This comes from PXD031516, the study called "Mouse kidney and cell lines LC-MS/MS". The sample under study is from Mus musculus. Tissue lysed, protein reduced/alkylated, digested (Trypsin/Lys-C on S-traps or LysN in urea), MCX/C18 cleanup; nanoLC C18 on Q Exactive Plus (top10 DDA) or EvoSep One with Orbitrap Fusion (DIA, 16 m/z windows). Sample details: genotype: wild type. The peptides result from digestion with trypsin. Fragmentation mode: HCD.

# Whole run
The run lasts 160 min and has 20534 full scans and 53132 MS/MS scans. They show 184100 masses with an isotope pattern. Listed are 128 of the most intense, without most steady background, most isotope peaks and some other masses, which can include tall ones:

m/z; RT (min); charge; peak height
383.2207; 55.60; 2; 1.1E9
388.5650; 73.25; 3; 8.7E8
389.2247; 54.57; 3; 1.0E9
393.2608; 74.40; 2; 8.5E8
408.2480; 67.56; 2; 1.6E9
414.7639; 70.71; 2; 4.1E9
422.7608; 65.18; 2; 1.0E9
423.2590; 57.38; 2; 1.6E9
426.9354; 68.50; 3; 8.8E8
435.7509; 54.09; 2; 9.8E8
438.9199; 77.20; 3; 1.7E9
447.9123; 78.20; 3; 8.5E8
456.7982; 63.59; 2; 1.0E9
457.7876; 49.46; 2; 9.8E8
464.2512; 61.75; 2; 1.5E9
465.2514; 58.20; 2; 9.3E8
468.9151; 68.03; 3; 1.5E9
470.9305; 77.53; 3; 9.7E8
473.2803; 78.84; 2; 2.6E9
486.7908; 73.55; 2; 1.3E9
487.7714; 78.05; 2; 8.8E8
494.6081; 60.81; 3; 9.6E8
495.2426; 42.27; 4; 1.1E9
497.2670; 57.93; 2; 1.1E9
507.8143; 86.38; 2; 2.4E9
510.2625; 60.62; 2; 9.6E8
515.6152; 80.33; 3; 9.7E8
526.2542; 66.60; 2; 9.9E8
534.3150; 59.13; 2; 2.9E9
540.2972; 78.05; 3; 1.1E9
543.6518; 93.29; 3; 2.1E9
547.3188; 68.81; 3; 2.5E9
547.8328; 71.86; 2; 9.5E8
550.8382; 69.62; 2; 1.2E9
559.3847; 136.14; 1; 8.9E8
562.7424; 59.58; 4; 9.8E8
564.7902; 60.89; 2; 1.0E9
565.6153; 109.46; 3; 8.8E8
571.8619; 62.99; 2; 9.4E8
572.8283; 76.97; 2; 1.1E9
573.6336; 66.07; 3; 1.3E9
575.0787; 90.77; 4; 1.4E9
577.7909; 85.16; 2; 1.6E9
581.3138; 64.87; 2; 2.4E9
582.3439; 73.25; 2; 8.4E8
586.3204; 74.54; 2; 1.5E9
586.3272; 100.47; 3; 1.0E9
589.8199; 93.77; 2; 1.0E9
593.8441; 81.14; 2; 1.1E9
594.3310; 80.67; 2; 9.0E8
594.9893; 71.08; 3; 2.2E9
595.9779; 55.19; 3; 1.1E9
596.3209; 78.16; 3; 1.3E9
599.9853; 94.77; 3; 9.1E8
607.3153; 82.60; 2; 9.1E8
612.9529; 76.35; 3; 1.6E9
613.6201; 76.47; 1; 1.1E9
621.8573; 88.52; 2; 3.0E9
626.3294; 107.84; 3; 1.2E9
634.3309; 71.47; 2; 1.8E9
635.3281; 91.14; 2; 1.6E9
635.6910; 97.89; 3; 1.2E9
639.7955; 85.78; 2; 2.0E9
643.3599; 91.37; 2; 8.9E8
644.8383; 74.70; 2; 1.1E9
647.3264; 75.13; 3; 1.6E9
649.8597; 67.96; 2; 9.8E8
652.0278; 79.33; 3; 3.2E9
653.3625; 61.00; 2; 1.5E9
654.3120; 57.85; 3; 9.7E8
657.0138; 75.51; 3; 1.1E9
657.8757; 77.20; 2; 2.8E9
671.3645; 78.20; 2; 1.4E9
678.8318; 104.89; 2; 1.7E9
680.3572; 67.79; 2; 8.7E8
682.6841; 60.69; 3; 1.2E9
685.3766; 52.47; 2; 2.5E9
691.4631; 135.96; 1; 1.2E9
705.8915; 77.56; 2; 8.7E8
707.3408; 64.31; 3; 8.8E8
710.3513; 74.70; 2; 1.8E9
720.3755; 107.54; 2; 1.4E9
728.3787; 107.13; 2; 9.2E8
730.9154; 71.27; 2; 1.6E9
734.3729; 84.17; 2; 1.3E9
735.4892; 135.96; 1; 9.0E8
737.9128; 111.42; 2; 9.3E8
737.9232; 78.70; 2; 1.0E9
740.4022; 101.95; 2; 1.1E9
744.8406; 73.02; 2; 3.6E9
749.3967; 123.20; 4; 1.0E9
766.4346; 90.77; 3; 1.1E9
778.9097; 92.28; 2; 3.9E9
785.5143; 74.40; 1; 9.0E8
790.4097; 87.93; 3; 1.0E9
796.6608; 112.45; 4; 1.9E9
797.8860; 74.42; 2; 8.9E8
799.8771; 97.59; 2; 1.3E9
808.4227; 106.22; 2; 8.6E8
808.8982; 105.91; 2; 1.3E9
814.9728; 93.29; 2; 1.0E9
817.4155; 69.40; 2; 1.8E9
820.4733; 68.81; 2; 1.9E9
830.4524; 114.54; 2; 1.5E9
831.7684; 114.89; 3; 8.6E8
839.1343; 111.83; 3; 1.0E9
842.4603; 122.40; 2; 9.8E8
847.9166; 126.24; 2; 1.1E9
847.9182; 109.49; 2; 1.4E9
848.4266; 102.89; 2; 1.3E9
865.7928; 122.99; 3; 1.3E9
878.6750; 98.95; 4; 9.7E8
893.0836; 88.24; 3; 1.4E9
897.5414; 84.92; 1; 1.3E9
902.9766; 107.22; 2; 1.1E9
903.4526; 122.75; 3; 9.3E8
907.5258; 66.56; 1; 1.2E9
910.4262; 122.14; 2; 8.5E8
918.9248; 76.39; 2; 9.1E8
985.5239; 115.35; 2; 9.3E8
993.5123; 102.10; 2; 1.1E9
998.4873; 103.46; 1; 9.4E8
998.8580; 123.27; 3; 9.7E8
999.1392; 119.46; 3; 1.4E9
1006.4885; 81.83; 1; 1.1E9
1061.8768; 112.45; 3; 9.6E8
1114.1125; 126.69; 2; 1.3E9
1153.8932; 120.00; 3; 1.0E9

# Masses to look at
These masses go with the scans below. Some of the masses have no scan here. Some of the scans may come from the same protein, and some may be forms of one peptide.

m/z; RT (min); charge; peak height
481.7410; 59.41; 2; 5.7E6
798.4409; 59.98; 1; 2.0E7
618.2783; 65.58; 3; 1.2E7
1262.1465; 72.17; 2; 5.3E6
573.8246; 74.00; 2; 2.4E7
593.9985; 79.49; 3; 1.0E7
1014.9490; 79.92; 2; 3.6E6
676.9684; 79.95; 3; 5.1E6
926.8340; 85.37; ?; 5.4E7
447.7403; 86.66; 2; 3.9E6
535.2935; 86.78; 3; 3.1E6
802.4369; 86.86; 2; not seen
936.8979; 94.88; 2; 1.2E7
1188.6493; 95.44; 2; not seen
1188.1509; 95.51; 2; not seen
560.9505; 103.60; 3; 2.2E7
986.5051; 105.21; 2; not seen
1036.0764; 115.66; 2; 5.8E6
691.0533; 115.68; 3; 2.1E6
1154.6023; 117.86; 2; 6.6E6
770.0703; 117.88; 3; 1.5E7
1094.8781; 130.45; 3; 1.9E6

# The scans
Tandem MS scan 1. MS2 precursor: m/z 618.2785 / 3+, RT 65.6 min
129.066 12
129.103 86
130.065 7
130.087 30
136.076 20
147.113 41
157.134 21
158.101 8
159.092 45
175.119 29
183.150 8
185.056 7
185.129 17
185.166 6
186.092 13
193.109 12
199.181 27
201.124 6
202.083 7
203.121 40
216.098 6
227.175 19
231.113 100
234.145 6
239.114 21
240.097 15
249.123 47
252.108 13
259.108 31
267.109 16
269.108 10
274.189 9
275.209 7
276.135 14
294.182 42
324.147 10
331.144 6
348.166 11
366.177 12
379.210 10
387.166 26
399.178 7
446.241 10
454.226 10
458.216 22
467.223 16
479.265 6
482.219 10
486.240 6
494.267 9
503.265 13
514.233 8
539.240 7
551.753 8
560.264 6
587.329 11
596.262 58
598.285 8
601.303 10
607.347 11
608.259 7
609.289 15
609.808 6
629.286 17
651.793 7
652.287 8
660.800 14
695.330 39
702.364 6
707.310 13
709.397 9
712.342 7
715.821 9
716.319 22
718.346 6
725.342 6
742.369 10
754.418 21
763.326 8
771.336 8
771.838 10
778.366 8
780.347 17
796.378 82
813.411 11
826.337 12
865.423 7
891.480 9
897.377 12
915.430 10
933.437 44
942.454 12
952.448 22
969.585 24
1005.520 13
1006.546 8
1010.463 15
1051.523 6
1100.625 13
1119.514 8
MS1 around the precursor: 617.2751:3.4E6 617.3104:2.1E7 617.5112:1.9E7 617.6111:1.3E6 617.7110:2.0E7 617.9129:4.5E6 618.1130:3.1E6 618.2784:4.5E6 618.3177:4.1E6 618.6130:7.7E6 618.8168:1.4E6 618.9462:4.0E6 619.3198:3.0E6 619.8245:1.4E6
Possible sequences:
- EFQQSNWHTVGC(cam)GFR (99%)
Identified fragments: 159.092: W immonium, 175.119: y1, 249.123: a2, 259.108: b2-H2O, 348.166: y6^2, 379.210: y3, 387.166: b3-H2O, 458.216: y8-H2O^2, 467.223: y8^2, 539.240: y4, 551.753: y9-NH3^2, 560.264: y9^2, 596.262: y5, 629.286: b10^2, 651.793: y11-H2O^2, 652.287: y11-NH3^2, 660.800: y11^2, 695.330: y6, 715.821: y12-H2O^2, 716.319: y12-NH3^2, 778.366: y7-H2O, 780.347: y13-NH3^2, 796.378: y7, 915.430: y8-H2O, 933.437: y8, 1119.514: y9

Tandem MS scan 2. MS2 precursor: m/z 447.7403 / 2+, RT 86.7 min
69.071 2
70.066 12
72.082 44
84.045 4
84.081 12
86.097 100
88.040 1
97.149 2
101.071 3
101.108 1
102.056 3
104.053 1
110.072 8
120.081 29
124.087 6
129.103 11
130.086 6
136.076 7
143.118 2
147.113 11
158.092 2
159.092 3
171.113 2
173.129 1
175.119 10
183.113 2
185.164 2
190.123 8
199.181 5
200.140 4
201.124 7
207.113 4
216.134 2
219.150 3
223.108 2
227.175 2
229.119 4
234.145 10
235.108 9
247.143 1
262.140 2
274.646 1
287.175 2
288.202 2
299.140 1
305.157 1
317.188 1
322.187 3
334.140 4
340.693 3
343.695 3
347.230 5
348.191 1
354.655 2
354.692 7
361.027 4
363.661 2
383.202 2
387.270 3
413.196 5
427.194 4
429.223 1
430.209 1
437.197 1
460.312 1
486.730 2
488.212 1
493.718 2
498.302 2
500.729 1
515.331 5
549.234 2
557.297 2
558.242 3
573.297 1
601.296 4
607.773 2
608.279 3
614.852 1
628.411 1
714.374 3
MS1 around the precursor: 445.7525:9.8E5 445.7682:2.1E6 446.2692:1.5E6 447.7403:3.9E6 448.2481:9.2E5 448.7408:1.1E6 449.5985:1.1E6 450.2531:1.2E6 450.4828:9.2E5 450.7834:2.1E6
Possible sequences: no reliable match
Some peaks fit a peptide that may have been co-isolated: ISRDELLQVLR [z=3] - 175.119: y1, 201.124: b2, 288.202: y2, 387.270: y3, 515.331: y4, 601.296: b5, 628.411: y5, 714.374: b6

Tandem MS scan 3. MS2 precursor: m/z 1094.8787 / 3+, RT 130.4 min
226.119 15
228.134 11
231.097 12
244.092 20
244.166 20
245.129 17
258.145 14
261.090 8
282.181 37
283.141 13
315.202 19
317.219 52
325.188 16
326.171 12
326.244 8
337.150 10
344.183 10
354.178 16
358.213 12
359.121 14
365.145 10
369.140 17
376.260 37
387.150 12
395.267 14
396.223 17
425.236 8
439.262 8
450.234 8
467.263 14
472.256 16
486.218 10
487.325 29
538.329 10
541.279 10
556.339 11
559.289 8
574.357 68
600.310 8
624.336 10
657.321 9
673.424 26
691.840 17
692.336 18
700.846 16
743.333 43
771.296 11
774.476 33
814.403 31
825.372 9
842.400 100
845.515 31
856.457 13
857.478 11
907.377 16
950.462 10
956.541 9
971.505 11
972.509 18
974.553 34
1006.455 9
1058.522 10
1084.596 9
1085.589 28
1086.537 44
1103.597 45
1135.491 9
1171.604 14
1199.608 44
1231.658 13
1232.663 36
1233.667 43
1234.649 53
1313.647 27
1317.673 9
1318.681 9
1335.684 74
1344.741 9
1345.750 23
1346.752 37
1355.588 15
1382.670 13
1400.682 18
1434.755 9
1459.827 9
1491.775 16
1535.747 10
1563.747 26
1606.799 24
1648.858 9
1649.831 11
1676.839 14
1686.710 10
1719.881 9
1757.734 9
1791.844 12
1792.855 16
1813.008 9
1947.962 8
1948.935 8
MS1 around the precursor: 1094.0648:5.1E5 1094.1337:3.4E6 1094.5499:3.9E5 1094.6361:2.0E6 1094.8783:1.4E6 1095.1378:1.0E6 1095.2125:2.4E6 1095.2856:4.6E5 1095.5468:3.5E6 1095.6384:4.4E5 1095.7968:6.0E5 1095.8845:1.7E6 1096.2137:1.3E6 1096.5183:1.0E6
Possible sequences:
- NEDIDRVPFLNSYIDGVTMEEATVSGILGK (99%)
Identified fragments: 228.134: internal LN, 244.092: b2, 244.166: y5^2, 245.129: internal PF, 258.145: internal GVT, 261.090: internal ME, 317.219: y3, 358.213: internal PFL, 359.121: b3, 365.145: internal NSY, 472.256: internal PFLN, 487.325: y5, 556.339: y6-H2O, 559.289: internal PFLNS, 574.357: y6, 600.310: b10^2, 657.321: b11^2, 673.424: y7, 691.840: b12-H2O^2, 692.336: b12-NH3^2, 700.846: b12^2, 743.333: b6, 774.476: y8, 814.403: a7, 825.372: b7-NH3, 842.400: b7, 845.515: y9, 956.541: y10-H2O, 974.553: y10, 1058.522: a9, 1085.589: y11-H2O, 1086.537: b9, 1103.597: y11, 1199.608: b10, 1234.649: y12, 1313.647: b11, 1317.673: y13-H2O, 1318.681: y13-H2O M+1, 1335.684: y13, 1382.670: b12-H2O, 1400.682: b12, 1434.755: y14, 1491.775: y15, 1535.747: a13, 1563.747: b13, 1606.799: y16, 1676.839: b14, 1719.881: y17, 1791.844: b15, 1792.855: b15 M+1, 1947.962: b17

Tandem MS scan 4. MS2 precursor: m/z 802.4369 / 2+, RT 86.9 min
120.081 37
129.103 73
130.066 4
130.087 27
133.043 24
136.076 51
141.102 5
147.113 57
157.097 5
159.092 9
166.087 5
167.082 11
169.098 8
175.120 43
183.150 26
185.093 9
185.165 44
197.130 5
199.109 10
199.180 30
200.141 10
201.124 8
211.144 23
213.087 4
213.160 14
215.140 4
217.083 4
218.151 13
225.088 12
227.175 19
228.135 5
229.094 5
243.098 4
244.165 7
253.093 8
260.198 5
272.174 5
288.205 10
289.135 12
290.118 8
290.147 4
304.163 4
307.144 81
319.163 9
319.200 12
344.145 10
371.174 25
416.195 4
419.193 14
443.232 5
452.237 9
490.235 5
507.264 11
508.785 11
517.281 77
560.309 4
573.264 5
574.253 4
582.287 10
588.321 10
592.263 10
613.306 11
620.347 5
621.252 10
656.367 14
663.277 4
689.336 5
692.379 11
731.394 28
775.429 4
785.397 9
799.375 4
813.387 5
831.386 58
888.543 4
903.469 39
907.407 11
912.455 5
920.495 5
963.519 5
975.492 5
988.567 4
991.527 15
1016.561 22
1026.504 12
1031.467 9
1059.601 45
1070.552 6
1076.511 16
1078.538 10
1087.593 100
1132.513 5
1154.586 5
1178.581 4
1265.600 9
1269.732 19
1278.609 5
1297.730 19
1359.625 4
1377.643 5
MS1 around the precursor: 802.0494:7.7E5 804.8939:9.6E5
Possible sequences:
- RGAQFLTELAPLC(cam)K (90%)
Identified fragments: 120.081: F immonium, 129.103: y1-H2O, 130.087: y1-NH3, 133.043: C(cam) immonium, 147.113: y1, 289.135: y2-H2O, 290.118: y2-NH3, 307.144: y2, 371.174: internal PLC(cam), 443.232: b8-H2O^2, 452.237: b8^2, 508.785: b9^2, 517.281: y4, 588.321: y5, 903.469: b8, 1016.561: b9, 1059.601: a10, 1087.593: b10, 1269.732: a12, 1297.730: b12

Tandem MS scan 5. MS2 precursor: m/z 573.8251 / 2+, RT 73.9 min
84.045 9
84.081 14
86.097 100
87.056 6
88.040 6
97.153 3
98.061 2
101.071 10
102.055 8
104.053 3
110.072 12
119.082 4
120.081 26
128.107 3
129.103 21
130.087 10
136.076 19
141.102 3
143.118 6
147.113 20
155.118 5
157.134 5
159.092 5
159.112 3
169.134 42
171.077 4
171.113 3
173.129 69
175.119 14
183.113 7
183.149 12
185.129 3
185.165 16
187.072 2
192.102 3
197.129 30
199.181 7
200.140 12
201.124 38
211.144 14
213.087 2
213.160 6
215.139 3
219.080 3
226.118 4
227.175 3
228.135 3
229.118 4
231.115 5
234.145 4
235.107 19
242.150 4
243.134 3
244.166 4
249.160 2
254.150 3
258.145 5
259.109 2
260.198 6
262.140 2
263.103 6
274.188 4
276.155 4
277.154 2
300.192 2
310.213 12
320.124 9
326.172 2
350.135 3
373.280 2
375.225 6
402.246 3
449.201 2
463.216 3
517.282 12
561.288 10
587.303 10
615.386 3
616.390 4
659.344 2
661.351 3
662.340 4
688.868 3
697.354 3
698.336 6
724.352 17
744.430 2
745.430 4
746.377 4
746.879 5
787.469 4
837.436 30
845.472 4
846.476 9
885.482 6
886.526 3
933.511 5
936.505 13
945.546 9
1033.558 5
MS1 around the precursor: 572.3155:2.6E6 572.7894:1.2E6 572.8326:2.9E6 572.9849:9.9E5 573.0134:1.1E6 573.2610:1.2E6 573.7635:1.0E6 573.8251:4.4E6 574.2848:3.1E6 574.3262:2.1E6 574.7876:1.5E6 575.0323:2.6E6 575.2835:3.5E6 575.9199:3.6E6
Possible sequences:
- IPVLYGEVEK (99%)
Identified fragments: 84.045: E-H2O immonium, 84.081: K-NH3 immonium, 86.097: L/I immonium, 102.055: E immonium, 129.103: y1-H2O, 130.087: y1-NH3, 136.076: Y immonium, 147.113: y1, 183.149: a2, 211.144: b2, 258.145: y2-H2O, 276.155: y2, 310.213: b3, 350.135: internal YGE, 375.225: y3, 449.201: internal YGEV, 463.216: internal LYGE, 517.282: y9^2, 561.288: y5, 659.344: internal PVLYGE, 724.352: y6, 837.436: y7, 936.505: y8, 1033.558: y9

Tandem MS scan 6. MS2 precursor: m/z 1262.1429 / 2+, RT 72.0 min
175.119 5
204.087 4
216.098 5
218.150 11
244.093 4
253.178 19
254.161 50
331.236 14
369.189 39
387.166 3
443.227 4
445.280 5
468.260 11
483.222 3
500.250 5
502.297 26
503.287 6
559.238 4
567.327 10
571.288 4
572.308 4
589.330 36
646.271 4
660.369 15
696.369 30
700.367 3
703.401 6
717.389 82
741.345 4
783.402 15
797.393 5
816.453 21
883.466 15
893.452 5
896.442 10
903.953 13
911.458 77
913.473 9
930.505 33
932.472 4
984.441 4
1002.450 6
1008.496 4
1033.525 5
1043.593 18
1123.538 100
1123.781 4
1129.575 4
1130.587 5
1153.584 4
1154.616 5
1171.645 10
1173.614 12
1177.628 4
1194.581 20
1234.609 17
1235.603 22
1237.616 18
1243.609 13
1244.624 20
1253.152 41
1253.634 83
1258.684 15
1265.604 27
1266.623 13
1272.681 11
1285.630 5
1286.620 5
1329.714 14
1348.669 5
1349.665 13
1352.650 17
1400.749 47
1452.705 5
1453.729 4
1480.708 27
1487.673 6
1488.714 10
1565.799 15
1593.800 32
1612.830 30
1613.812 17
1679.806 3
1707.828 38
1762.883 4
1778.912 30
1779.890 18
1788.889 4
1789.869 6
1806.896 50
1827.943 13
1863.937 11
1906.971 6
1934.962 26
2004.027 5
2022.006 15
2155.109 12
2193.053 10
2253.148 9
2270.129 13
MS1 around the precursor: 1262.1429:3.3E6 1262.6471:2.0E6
Possible sequences:
- RPDVVESQPDAASQLNVGASGNLAK (99%)
Identified fragments: 216.098: internal SQ, 218.150: y2, 254.161: b2, 331.236: y3, 369.189: b3, 443.227: internal SQLN, 445.280: y4, 468.260: b4, 502.297: y5, 567.327: b5, 572.308: y6-NH3, 589.330: y6, 660.369: y7, 696.369: b6, 700.367: y8-NH3, 717.389: y8, 783.402: b7, 797.393: b15^2, 816.453: y9, 883.466: a8, 893.452: b8-H2O, 903.953: b17^2, 911.458: b8, 913.473: y10-NH3, 930.505: y10, 932.472: b18^2, 1043.593: y11, 1123.538: b10, 1153.584: b23^2, 1154.616: y12-NH3, 1171.645: y12, 1194.581: b11, 1237.616: a12, 1253.152: prec-H2O^2, 1253.634: prec-NH3^2, 1258.684: y13, 1265.604: b12, 1329.714: y14, 1352.650: b13, 1400.749: y15, 1452.705: a14, 1480.708: b14, 1565.799: a15, 1593.800: b15, 1612.830: y17, 1707.828: b16, 1778.912: a17, 1788.889: b17-H2O, 1789.869: b17-NH3, 1806.896: b17, 1827.943: y19, 1863.937: b18, 1906.971: a19, 1934.962: b19, 2022.006: b20, 2155.109: y22, 2193.053: b22, 2270.129: y23

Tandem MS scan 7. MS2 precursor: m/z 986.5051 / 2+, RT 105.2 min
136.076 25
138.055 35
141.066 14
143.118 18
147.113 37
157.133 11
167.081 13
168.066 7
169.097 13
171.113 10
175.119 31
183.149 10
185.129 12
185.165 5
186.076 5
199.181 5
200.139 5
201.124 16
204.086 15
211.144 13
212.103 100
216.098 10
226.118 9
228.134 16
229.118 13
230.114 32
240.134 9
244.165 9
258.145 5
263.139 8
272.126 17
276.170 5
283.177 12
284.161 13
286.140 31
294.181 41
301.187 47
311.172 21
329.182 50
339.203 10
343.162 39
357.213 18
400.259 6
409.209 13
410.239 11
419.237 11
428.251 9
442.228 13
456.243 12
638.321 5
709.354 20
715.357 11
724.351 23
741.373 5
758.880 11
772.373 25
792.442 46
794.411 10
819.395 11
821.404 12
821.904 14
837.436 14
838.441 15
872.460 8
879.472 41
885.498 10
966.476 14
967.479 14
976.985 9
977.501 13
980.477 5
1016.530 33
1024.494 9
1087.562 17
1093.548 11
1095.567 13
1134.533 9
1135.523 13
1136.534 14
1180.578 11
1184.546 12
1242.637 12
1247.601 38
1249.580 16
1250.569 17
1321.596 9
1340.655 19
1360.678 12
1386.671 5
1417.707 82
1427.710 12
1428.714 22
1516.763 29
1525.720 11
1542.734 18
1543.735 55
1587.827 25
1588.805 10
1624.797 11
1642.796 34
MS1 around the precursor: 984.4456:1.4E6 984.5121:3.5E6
Possible sequences:
- IDGVAVGLC(cam)AHSPYLRPF (99%)
Identified fragments: 136.076: Y immonium, 201.124: a2, 228.134: internal GVA, 229.118: b2, 258.145: a3, 263.139: y2, 272.126: internal DGV, 286.140: b3, 343.162: internal DGVA, 419.237: y3, 428.251: a5, 456.243: b5, 709.354: y12^2, 758.880: y13^2, 792.442: y6, 794.411: y14^2, 872.460: y16^2, 879.472: y7, 977.501: prec-H2O^2, 1016.530: y8, 1087.562: y9, 1093.548: b11, 1180.578: b12, 1247.601: y10, 1360.678: y11, 1417.707: y12, 1516.763: y13, 1587.827: y14

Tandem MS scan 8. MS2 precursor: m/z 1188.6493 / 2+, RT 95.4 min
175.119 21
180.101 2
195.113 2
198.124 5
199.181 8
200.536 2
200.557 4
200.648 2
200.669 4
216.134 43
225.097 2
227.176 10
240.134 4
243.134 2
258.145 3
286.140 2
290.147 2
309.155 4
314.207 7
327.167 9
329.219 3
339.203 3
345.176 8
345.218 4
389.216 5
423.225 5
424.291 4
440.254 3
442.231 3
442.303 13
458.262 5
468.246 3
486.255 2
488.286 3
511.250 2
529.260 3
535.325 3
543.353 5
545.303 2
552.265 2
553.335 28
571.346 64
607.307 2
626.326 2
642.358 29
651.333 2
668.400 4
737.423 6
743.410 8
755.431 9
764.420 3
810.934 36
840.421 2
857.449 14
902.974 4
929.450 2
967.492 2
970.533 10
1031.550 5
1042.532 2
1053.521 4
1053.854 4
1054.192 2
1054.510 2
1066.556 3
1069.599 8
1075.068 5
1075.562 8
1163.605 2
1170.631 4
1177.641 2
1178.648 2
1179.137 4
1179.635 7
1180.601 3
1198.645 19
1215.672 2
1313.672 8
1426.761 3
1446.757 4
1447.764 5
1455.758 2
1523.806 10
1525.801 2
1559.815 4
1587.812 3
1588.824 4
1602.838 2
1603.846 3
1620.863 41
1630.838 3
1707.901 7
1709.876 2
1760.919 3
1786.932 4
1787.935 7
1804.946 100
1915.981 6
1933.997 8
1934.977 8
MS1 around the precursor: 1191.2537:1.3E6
Possible sequences:
- LLSKEPSPPIDEVINTPGVVDR picked at isotope +1 (99%)
Identified fragments: 175.119: y1, 195.113: internal PP, 198.124: internal SK-H2O, 199.181: a2, 216.134: internal SK, 227.176: b2, 240.134: internal KE-H2O, 258.145: internal KE, 290.147: y2, 314.207: b3, 327.167: internal SKE-H2O, 329.219: internal LSK, 345.176: internal SKE, 389.216: y3, 423.225: internal PPID, 424.291: b4-H2O, 442.231: internal SKEP, 442.303: b4, 458.262: internal LSKE, 468.246: internal PGVVD, 488.286: y4, 543.353: a5, 545.303: y5, 552.265: internal PPIDE, 553.335: b5-H2O, 571.346: b5, 607.307: internal PSPPID, 642.358: y6, 651.333: internal PPIDEV, 668.400: b6, 737.423: b7-H2O, 743.410: y7, 755.431: b7, 810.934: y15^2, 840.421: y8-NH3, 857.449: y8, 902.974: y17^2, 967.492: y18^2, 970.533: y9, 1031.550: y19^2, 1066.556: y20-NH3^2, 1069.599: y10, 1075.068: y20^2, 1075.562: y20^2 M+1, 1177.641: b11, 1178.648: b11 M+1, 1179.137: prec-H2O^2, 1179.635: prec-NH3^2, 1198.645: y11, 1313.672: y12, 1426.761: y13, 1523.806: y14, 1602.838: y15-H2O, 1603.846: y15-NH3, 1620.863: y15, 1707.901: y16, 1786.932: y17-H2O, 1787.935: y17-NH3, 1804.946: y17, 1915.981: y18-H2O, 1933.997: y18

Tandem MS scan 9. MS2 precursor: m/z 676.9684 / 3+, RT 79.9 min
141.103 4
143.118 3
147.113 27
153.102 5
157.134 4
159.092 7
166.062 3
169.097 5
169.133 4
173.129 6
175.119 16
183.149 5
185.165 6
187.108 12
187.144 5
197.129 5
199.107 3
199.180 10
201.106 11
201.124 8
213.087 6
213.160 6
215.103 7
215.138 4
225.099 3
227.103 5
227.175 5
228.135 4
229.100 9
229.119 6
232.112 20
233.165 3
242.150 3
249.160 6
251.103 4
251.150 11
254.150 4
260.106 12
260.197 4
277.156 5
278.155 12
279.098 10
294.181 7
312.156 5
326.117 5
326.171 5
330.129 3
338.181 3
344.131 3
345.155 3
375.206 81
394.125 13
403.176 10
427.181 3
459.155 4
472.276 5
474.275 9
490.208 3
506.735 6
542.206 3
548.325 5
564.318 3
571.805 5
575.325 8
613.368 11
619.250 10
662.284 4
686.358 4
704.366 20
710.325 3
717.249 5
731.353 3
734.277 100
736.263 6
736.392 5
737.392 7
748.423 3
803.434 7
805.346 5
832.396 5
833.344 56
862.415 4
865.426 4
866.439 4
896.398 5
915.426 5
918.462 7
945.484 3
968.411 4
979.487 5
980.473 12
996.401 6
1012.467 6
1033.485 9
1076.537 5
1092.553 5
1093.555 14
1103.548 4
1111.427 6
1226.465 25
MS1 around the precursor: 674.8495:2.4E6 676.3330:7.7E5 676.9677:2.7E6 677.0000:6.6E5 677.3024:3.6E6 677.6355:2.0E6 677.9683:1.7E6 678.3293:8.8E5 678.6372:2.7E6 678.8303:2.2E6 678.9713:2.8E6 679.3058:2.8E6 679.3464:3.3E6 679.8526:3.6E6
Possible sequences:
- RMDSEDVYDDVETVPMK (99%)
Identified fragments: 147.113: y1, 169.133: internal VP-CO, 173.129: internal TV-CO, 187.108: internal DV-CO, 197.129: internal VP, 201.106: internal PM-CO, 201.124: internal TV, 215.103: internal DV, 229.100: internal PM, 229.119: internal VE, 251.103: internal YD-CO, 278.155: y2, 279.098: internal YD, 330.129: internal DDV, 375.206: y3, 394.125: internal YDD, 403.176: b3, 474.275: y4, 490.208: b4, 575.325: y5, 619.250: b5, 686.358: y6-H2O, 704.366: y6, 717.249: b6-NH3, 734.277: b6, 803.434: y7, 805.346: y14-NH3^2, 833.344: b7, 918.462: y8, 968.411: a8, 996.401: b8, 1033.485: y9, 1111.427: b9, 1226.465: b10

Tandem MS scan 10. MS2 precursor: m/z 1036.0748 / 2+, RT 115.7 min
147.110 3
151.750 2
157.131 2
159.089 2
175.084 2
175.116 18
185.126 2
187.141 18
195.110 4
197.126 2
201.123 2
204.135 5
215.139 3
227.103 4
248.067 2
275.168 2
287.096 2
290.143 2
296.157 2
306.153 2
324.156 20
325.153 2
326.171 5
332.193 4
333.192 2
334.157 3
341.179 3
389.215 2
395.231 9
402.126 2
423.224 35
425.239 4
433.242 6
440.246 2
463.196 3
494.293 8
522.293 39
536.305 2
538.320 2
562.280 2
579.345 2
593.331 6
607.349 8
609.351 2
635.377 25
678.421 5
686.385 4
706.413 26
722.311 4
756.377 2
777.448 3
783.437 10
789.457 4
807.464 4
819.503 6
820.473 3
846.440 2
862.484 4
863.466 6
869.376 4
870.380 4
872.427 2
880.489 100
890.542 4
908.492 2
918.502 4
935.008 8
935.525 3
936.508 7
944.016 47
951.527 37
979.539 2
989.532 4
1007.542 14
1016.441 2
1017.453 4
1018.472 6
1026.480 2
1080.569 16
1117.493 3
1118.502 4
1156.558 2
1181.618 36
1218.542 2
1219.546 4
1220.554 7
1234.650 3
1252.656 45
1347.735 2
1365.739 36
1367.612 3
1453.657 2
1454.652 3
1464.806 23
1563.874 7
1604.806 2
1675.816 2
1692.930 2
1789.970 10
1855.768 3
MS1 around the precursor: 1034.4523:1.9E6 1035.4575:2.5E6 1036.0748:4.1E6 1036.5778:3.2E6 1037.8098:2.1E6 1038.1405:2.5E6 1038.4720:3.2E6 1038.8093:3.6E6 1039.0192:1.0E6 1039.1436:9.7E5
Possible sequences:
- LAPPEVVIATEAPPPSLVDR (99%)
Identified fragments: 201.123: internal SL, 227.103: internal PE, 290.143: y2, 324.156: internal PPE, 326.171: internal PEV, 389.215: y3, 395.231: internal PPSL, 423.224: internal PPEV, 425.239: internal PEVV, 522.293: internal PPEVV, 607.349: b6, 635.377: internal PPEVVI, 678.421: a7, 686.385: y6, 706.413: b7, 783.437: y7, 819.503: b8, 862.484: y8-H2O, 863.466: y8-NH3, 880.489: y8, 890.542: b9, 935.008: y18-H2O^2, 944.016: y18^2, 951.527: y9, 979.539: y19^2, 1080.569: y10, 1181.618: y11, 1234.650: y12-H2O, 1252.656: y12, 1347.735: y13-H2O, 1365.739: y13, 1464.806: y14, 1563.874: y15, 1692.930: y16, 1789.970: y17

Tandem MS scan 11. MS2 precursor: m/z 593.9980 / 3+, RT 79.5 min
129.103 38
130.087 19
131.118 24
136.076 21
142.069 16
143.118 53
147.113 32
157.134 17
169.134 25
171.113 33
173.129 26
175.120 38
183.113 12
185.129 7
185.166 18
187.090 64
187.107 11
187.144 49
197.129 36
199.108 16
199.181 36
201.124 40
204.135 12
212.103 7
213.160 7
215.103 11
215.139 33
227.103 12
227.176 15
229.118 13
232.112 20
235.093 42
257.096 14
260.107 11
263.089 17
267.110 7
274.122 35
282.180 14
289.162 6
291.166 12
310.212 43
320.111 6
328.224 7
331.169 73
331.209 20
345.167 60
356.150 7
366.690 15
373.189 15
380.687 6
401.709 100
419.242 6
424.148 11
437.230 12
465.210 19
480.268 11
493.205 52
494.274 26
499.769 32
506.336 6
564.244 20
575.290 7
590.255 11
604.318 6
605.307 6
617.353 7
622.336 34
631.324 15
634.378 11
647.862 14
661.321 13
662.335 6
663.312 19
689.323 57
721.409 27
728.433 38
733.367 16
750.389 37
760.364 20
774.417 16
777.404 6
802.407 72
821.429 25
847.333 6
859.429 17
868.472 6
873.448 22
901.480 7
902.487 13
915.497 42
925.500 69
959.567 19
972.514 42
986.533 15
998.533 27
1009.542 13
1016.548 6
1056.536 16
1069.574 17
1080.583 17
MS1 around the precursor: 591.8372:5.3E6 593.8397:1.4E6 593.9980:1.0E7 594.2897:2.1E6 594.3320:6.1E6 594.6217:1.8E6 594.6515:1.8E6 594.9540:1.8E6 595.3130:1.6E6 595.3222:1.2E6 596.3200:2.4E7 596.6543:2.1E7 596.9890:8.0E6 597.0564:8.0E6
Possible sequences:
- IC(cam)VITLAGSHPVLQSGK (90%)
Identified fragments: 129.103: y1-H2O, 130.087: y1-NH3, 147.113: y1, 187.107: y2-NH3, 204.135: y2, 274.122: b2, 291.166: y3, 373.189: b3, 647.862: y13^2, 728.433: y7, 915.497: b9, 1009.542: y10, 1080.583: y11

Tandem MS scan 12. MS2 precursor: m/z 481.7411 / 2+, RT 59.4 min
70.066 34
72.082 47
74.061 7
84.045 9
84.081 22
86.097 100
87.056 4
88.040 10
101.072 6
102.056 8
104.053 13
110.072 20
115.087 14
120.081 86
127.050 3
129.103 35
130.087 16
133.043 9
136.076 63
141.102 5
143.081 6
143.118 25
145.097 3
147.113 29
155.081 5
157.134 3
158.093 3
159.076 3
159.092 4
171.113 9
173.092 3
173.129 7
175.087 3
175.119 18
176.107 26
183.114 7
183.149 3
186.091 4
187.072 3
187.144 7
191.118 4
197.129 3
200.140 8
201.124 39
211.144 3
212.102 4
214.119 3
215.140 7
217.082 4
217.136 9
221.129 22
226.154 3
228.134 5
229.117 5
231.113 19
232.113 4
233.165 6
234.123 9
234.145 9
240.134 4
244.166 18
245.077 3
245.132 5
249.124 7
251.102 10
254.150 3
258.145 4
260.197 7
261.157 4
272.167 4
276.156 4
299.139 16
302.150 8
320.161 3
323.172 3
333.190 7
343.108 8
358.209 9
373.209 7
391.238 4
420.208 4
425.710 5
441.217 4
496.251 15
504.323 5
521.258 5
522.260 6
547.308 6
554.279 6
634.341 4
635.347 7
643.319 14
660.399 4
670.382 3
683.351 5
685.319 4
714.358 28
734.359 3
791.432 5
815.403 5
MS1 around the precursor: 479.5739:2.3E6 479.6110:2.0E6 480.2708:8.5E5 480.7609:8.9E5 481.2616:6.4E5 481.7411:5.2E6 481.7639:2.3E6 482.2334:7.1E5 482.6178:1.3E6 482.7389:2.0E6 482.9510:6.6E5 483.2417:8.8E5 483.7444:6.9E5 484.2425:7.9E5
Possible sequences:
- FTAFYASR (99%)
Identified fragments: 74.061: T immonium, 120.081: F immonium, 136.076: Y immonium, 158.093: y1-NH3, 175.119: y1, 221.129: a2, 231.113: b2-H2O, 249.124: b2, 302.150: b3-H2O, 320.161: b3, 333.190: y3, 496.251: y4, 643.319: y5, 714.358: y6, 815.403: y7

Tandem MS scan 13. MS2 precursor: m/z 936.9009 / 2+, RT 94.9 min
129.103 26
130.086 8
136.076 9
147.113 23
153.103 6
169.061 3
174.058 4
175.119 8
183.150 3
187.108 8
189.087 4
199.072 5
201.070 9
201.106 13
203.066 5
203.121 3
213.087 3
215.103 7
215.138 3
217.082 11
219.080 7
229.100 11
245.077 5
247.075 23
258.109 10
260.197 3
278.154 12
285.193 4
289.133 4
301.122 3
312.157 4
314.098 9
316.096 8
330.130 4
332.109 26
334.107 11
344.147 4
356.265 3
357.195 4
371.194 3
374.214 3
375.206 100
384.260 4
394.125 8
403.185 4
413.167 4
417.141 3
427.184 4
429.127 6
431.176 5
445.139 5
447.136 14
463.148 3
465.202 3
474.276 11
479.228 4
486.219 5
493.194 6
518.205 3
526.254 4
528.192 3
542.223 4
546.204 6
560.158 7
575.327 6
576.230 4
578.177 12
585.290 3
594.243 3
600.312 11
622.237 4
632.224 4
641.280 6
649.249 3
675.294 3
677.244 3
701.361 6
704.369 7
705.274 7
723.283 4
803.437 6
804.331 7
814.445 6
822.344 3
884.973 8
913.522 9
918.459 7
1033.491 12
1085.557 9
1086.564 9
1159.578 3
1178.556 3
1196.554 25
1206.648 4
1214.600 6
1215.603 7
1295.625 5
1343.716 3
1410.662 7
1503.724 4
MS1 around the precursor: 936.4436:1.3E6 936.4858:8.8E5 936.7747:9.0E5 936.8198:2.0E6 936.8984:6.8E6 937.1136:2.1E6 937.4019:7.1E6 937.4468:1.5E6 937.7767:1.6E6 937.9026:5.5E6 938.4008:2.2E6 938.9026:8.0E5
Relative to scan 9, this peptide measures about 156.10 Da lighter. Recurring here: that scan's y2, y3, y4, y5, y6, y7, y8 and y9. Moved by the same mass: scan 9's b3 to 247.075 (b2 here), b4 to 334.107 (b3 here), b5 to 463.148 (b4 here), b6 to 578.177 (b5 here), b7 to 677.244 (b6 here).
Possible sequences:
- MDSEDVYDDVETVPMK (99%)
Identified fragments: 129.103: y1-H2O, 130.086: y1-NH3, 136.076: Y immonium, 147.113: y1, 187.108: internal DV-CO, 189.087: internal SE-CO, 199.072: internal SE-H2O, 201.106: internal PM-CO, 203.066: internal DS, 215.103: internal DV, 217.082: internal SE, 219.080: a2, 229.100: internal PM, 245.077: internal ED, 247.075: b2, 278.154: y2, 314.098: internal DSE-H2O, 316.096: b3-H2O, 330.130: internal DDV, 332.109: internal DSE, 334.107: b3, 344.147: internal EDV, 357.195: y3-H2O, 375.206: y3, 394.125: internal YDD, 431.176: internal SEDV, 445.139: b4-H2O, 447.136: internal DSED, 463.148: b4, 474.276: y4, 493.194: internal DVYD, 575.327: y5, 578.177: b5, 649.249: a6, 677.244: b6, 704.369: y6, 803.437: y7, 918.459: y8, 1033.491: y9, 1178.556: y10-H2O, 1196.554: y10, 1295.625: y11, 1410.662: y12

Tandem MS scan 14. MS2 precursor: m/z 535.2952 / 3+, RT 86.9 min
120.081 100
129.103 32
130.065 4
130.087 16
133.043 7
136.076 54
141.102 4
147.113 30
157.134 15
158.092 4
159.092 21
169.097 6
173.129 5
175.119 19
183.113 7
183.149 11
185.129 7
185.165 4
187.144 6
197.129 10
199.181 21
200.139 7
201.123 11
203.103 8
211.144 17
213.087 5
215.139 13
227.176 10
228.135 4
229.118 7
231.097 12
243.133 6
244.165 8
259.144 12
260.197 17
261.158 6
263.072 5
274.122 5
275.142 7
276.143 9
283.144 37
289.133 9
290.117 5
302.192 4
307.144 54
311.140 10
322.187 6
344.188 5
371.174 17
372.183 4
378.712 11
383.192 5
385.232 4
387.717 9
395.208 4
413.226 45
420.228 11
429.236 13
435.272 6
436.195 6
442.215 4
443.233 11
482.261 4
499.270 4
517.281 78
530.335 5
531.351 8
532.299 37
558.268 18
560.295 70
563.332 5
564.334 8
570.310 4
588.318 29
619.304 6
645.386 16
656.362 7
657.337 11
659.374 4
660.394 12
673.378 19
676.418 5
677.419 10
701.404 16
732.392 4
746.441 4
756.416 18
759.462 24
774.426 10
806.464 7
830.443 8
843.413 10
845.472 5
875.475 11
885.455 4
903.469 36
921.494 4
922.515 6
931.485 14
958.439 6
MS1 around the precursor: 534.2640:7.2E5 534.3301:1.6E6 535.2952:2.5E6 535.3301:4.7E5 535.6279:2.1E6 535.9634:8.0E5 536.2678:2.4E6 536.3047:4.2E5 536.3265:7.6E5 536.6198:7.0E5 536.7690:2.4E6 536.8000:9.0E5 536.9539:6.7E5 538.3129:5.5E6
Same neutral mass as scan 4, in a different charge state and at about the same time. Shared peaks include that scan's b8, y1, y2, y4 and y5.
Possible sequences:
- RGAQFLTELAPLC(cam)K (99%)
Identified fragments: 120.081: F immonium, 129.103: y1-H2O, 130.087: y1-NH3, 133.043: C(cam) immonium, 141.102: internal AP-CO, 147.113: y1, 157.134: internal LA-CO, 169.097: internal AP, 183.149: internal PL-CO, 185.129: internal LA, 187.144: internal LT-CO, 197.129: internal LT-H2O, 203.103: internal TE-CO, 211.144: internal PL, 213.087: internal TE-H2O, 215.139: internal LT, 231.097: internal TE, 243.133: internal EL, 259.144: y4^2, 261.158: internal FL, 274.122: internal LC(cam), 289.133: y2-H2O, 290.117: y2-NH3, 307.144: y2, 371.174: internal PLC(cam), 378.712: b7-H2O^2, 385.232: a4, 387.717: b7^2, 413.226: b4, 420.228: y3, 442.215: internal APLC(cam), 443.233: b8-H2O^2, 499.270: y4-H2O, 517.281: y4, 532.299: a5, 560.295: b5, 588.318: y5, 645.386: a6, 673.378: b6, 701.404: y6, 756.416: b7-H2O, 774.426: b7, 830.443: y7, 875.475: a8, 885.455: b8-H2O, 903.469: b8, 931.485: y8
Probable co-eluting peptide: LDWVYGYR [z=2] - 175.119: y1, 229.118: b2, 558.268: y4, 657.337: y5, 843.413: y6, 958.439: y7

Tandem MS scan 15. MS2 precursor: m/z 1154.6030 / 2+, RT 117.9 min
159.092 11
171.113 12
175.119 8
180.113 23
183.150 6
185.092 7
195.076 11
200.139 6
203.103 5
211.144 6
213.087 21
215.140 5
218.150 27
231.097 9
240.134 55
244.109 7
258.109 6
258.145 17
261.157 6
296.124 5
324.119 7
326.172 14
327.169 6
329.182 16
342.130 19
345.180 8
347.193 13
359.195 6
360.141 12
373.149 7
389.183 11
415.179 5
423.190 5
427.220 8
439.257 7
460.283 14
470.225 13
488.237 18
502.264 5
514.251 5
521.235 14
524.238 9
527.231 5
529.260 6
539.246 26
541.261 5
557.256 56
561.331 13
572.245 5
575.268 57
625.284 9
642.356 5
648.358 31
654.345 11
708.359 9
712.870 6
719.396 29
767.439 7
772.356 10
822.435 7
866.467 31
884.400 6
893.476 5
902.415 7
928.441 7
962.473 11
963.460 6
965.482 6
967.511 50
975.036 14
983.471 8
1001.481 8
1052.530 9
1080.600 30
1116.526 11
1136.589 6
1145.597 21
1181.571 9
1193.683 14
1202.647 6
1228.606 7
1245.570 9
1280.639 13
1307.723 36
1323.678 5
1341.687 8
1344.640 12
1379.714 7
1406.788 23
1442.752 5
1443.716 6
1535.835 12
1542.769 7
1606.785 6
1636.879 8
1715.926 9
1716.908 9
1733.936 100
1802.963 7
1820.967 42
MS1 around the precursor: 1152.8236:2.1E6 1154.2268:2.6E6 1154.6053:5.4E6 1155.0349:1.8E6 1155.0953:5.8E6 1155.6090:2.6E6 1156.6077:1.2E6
Possible sequences:
- ETEKSPTEVNLLTFASTLEAK (99%)
Identified fragments: 185.092: internal SP, 200.139: y2-H2O, 203.103: a2, 213.087: b2-H2O, 215.140: internal LT, 218.150: y2, 231.097: b2, 240.134: internal EK-H2O, 258.145: internal EK, 327.169: internal EKS-H2O, 329.182: y3-H2O, 342.130: b3-H2O, 345.180: internal EKS, 347.193: y3, 359.195: internal TEK, 360.141: b3, 427.220: internal PTEV, 460.283: y4, 470.225: b4-H2O, 488.237: b4, 541.261: internal PTEVN, 557.256: b5-H2O, 561.331: y5, 575.268: b5, 648.358: y6, 654.345: internal PTEVNL, 712.870: b13-H2O^2, 719.396: y7, 866.467: y8, 884.400: b8-H2O, 902.415: b8, 967.511: y9, 975.036: y18^2, 983.471: b9-H2O, 1001.481: b9, 1080.600: y10, 1145.597: prec-H2O^2, 1193.683: y11, 1228.606: b11, 1307.723: y12, 1323.678: b12-H2O, 1341.687: b12, 1406.788: y13, 1442.752: b13, 1535.835: y14, 1636.879: y15, 1715.926: y16-H2O, 1716.908: y16-NH3, 1733.936: y16, 1802.963: y17-H2O, 1820.967: y17

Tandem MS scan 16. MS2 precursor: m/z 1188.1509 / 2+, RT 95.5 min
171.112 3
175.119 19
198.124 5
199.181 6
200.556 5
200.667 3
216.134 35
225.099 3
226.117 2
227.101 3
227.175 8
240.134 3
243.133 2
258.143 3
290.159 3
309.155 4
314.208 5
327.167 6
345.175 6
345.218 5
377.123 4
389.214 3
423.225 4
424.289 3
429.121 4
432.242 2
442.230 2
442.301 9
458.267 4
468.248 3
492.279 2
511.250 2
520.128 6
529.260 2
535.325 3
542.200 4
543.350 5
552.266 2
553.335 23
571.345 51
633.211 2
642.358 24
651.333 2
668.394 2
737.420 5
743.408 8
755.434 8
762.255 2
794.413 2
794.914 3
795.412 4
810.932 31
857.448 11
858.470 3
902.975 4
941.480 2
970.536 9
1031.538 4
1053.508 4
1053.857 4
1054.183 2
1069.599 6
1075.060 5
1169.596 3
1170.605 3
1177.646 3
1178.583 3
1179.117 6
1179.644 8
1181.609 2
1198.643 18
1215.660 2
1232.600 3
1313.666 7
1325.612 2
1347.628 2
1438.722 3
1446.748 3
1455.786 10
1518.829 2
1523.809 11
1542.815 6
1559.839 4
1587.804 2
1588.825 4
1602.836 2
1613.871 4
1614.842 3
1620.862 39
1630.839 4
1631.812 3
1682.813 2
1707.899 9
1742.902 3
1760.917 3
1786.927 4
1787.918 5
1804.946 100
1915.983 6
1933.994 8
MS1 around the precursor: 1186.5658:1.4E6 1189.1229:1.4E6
Possible sequences:
- LLSKEPSPPIDEVINTPGVVDR (99%)
Identified fragments: 175.119: y1, 198.124: internal SK-H2O, 199.181: a2, 216.134: internal SK, 227.101: internal EP, 227.175: b2, 240.134: internal KE-H2O, 258.143: internal KE, 314.208: b3, 327.167: internal SKE-H2O, 345.175: internal SKE, 389.214: y3, 423.225: internal PPID, 424.289: b4-H2O, 442.230: internal SKEP, 442.301: b4, 468.248: internal PGVVD, 492.279: internal PSPPI, 543.350: a5, 552.266: internal PPIDE, 553.335: b5-H2O, 571.345: b5, 642.358: y6, 651.333: internal PPIDEV, 668.394: b6, 737.420: b7-H2O, 743.408: y7, 755.434: b7, 810.932: y15^2, 857.448: y8, 858.470: b16-H2O^2, 902.975: y17^2, 970.536: y9, 1031.538: y19^2, 1069.599: y10, 1075.060: y20^2, 1177.646: b11, 1181.609: y11-NH3, 1198.643: y11, 1313.666: y12, 1518.829: b14, 1523.809: y14, 1602.836: y15-H2O, 1620.862: y15, 1707.899: y16, 1786.927: y17-H2O, 1787.918: y17-NH3, 1804.946: y17, 1915.983: y18-H2O, 1933.994: y18

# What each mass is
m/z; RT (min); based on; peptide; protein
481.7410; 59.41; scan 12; FTAFYASR; Cul1
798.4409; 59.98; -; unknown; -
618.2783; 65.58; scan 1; EFQQSNWHTVGC(cam)GFR; Mat2b
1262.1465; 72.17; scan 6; RPDVVESQPDAASQLNVGASGNLAK; Mat2b
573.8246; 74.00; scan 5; IPVLYGEVEK; Mat2b
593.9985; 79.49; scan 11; IC(cam)VITLAGSHPVLQSGK; Abitram
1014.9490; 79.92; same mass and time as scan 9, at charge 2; RMDSEDVYDDVETVPMK; Prom1
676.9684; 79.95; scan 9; RMDSEDVYDDVETVPMK; Prom1
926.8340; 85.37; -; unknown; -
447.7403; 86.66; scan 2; unknown; -
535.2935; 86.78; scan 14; RGAQFLTELAPLC(cam)K; Abitram
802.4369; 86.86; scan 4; RGAQFLTELAPLC(cam)K; Abitram
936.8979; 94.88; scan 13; MDSEDVYDDVETVPMK; Prom1
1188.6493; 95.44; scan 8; LLSKEPSPPIDEVINTPGVVDR picked at isotope +1; Kpna6
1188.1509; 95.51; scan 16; LLSKEPSPPIDEVINTPGVVDR; Kpna6
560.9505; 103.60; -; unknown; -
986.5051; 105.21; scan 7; IDGVAVGLC(cam)AHSPYLRPF; Nudt14
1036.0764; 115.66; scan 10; LAPPEVVIATEAPPPSLVDR; Abitram
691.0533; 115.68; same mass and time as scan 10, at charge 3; LAPPEVVIATEAPPPSLVDR; Abitram
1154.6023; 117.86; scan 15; ETEKSPTEVNLLTFASTLEAK; Prom1
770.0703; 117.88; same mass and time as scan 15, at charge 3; ETEKSPTEVNLLTFASTLEAK; Prom1
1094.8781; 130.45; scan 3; NEDIDRVPFLNSYIDGVTMEEATVSGILGK; Zc3hav1

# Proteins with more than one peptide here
- Scans 1, 5 and 6: 3 peptides of Methionine adenosyltransferase 2 subunit beta (Mat2b, Q99LB6). These scans cover residues 47-61, 98-122 and 182-191 of its 334 residues.
- Scans 4, 10, 11 and 14: 3 peptides of Protein Abitram (Abitram, Q80ZQ9). These scans cover residues 11-30, 57-73 and 99-112 of its 193 residues.
- Scans 9, 13 and 15: 3 peptides of Prominin-1 (Prom1, O54990). These scans cover residues 639-659 and 823-839 of its 867 residues.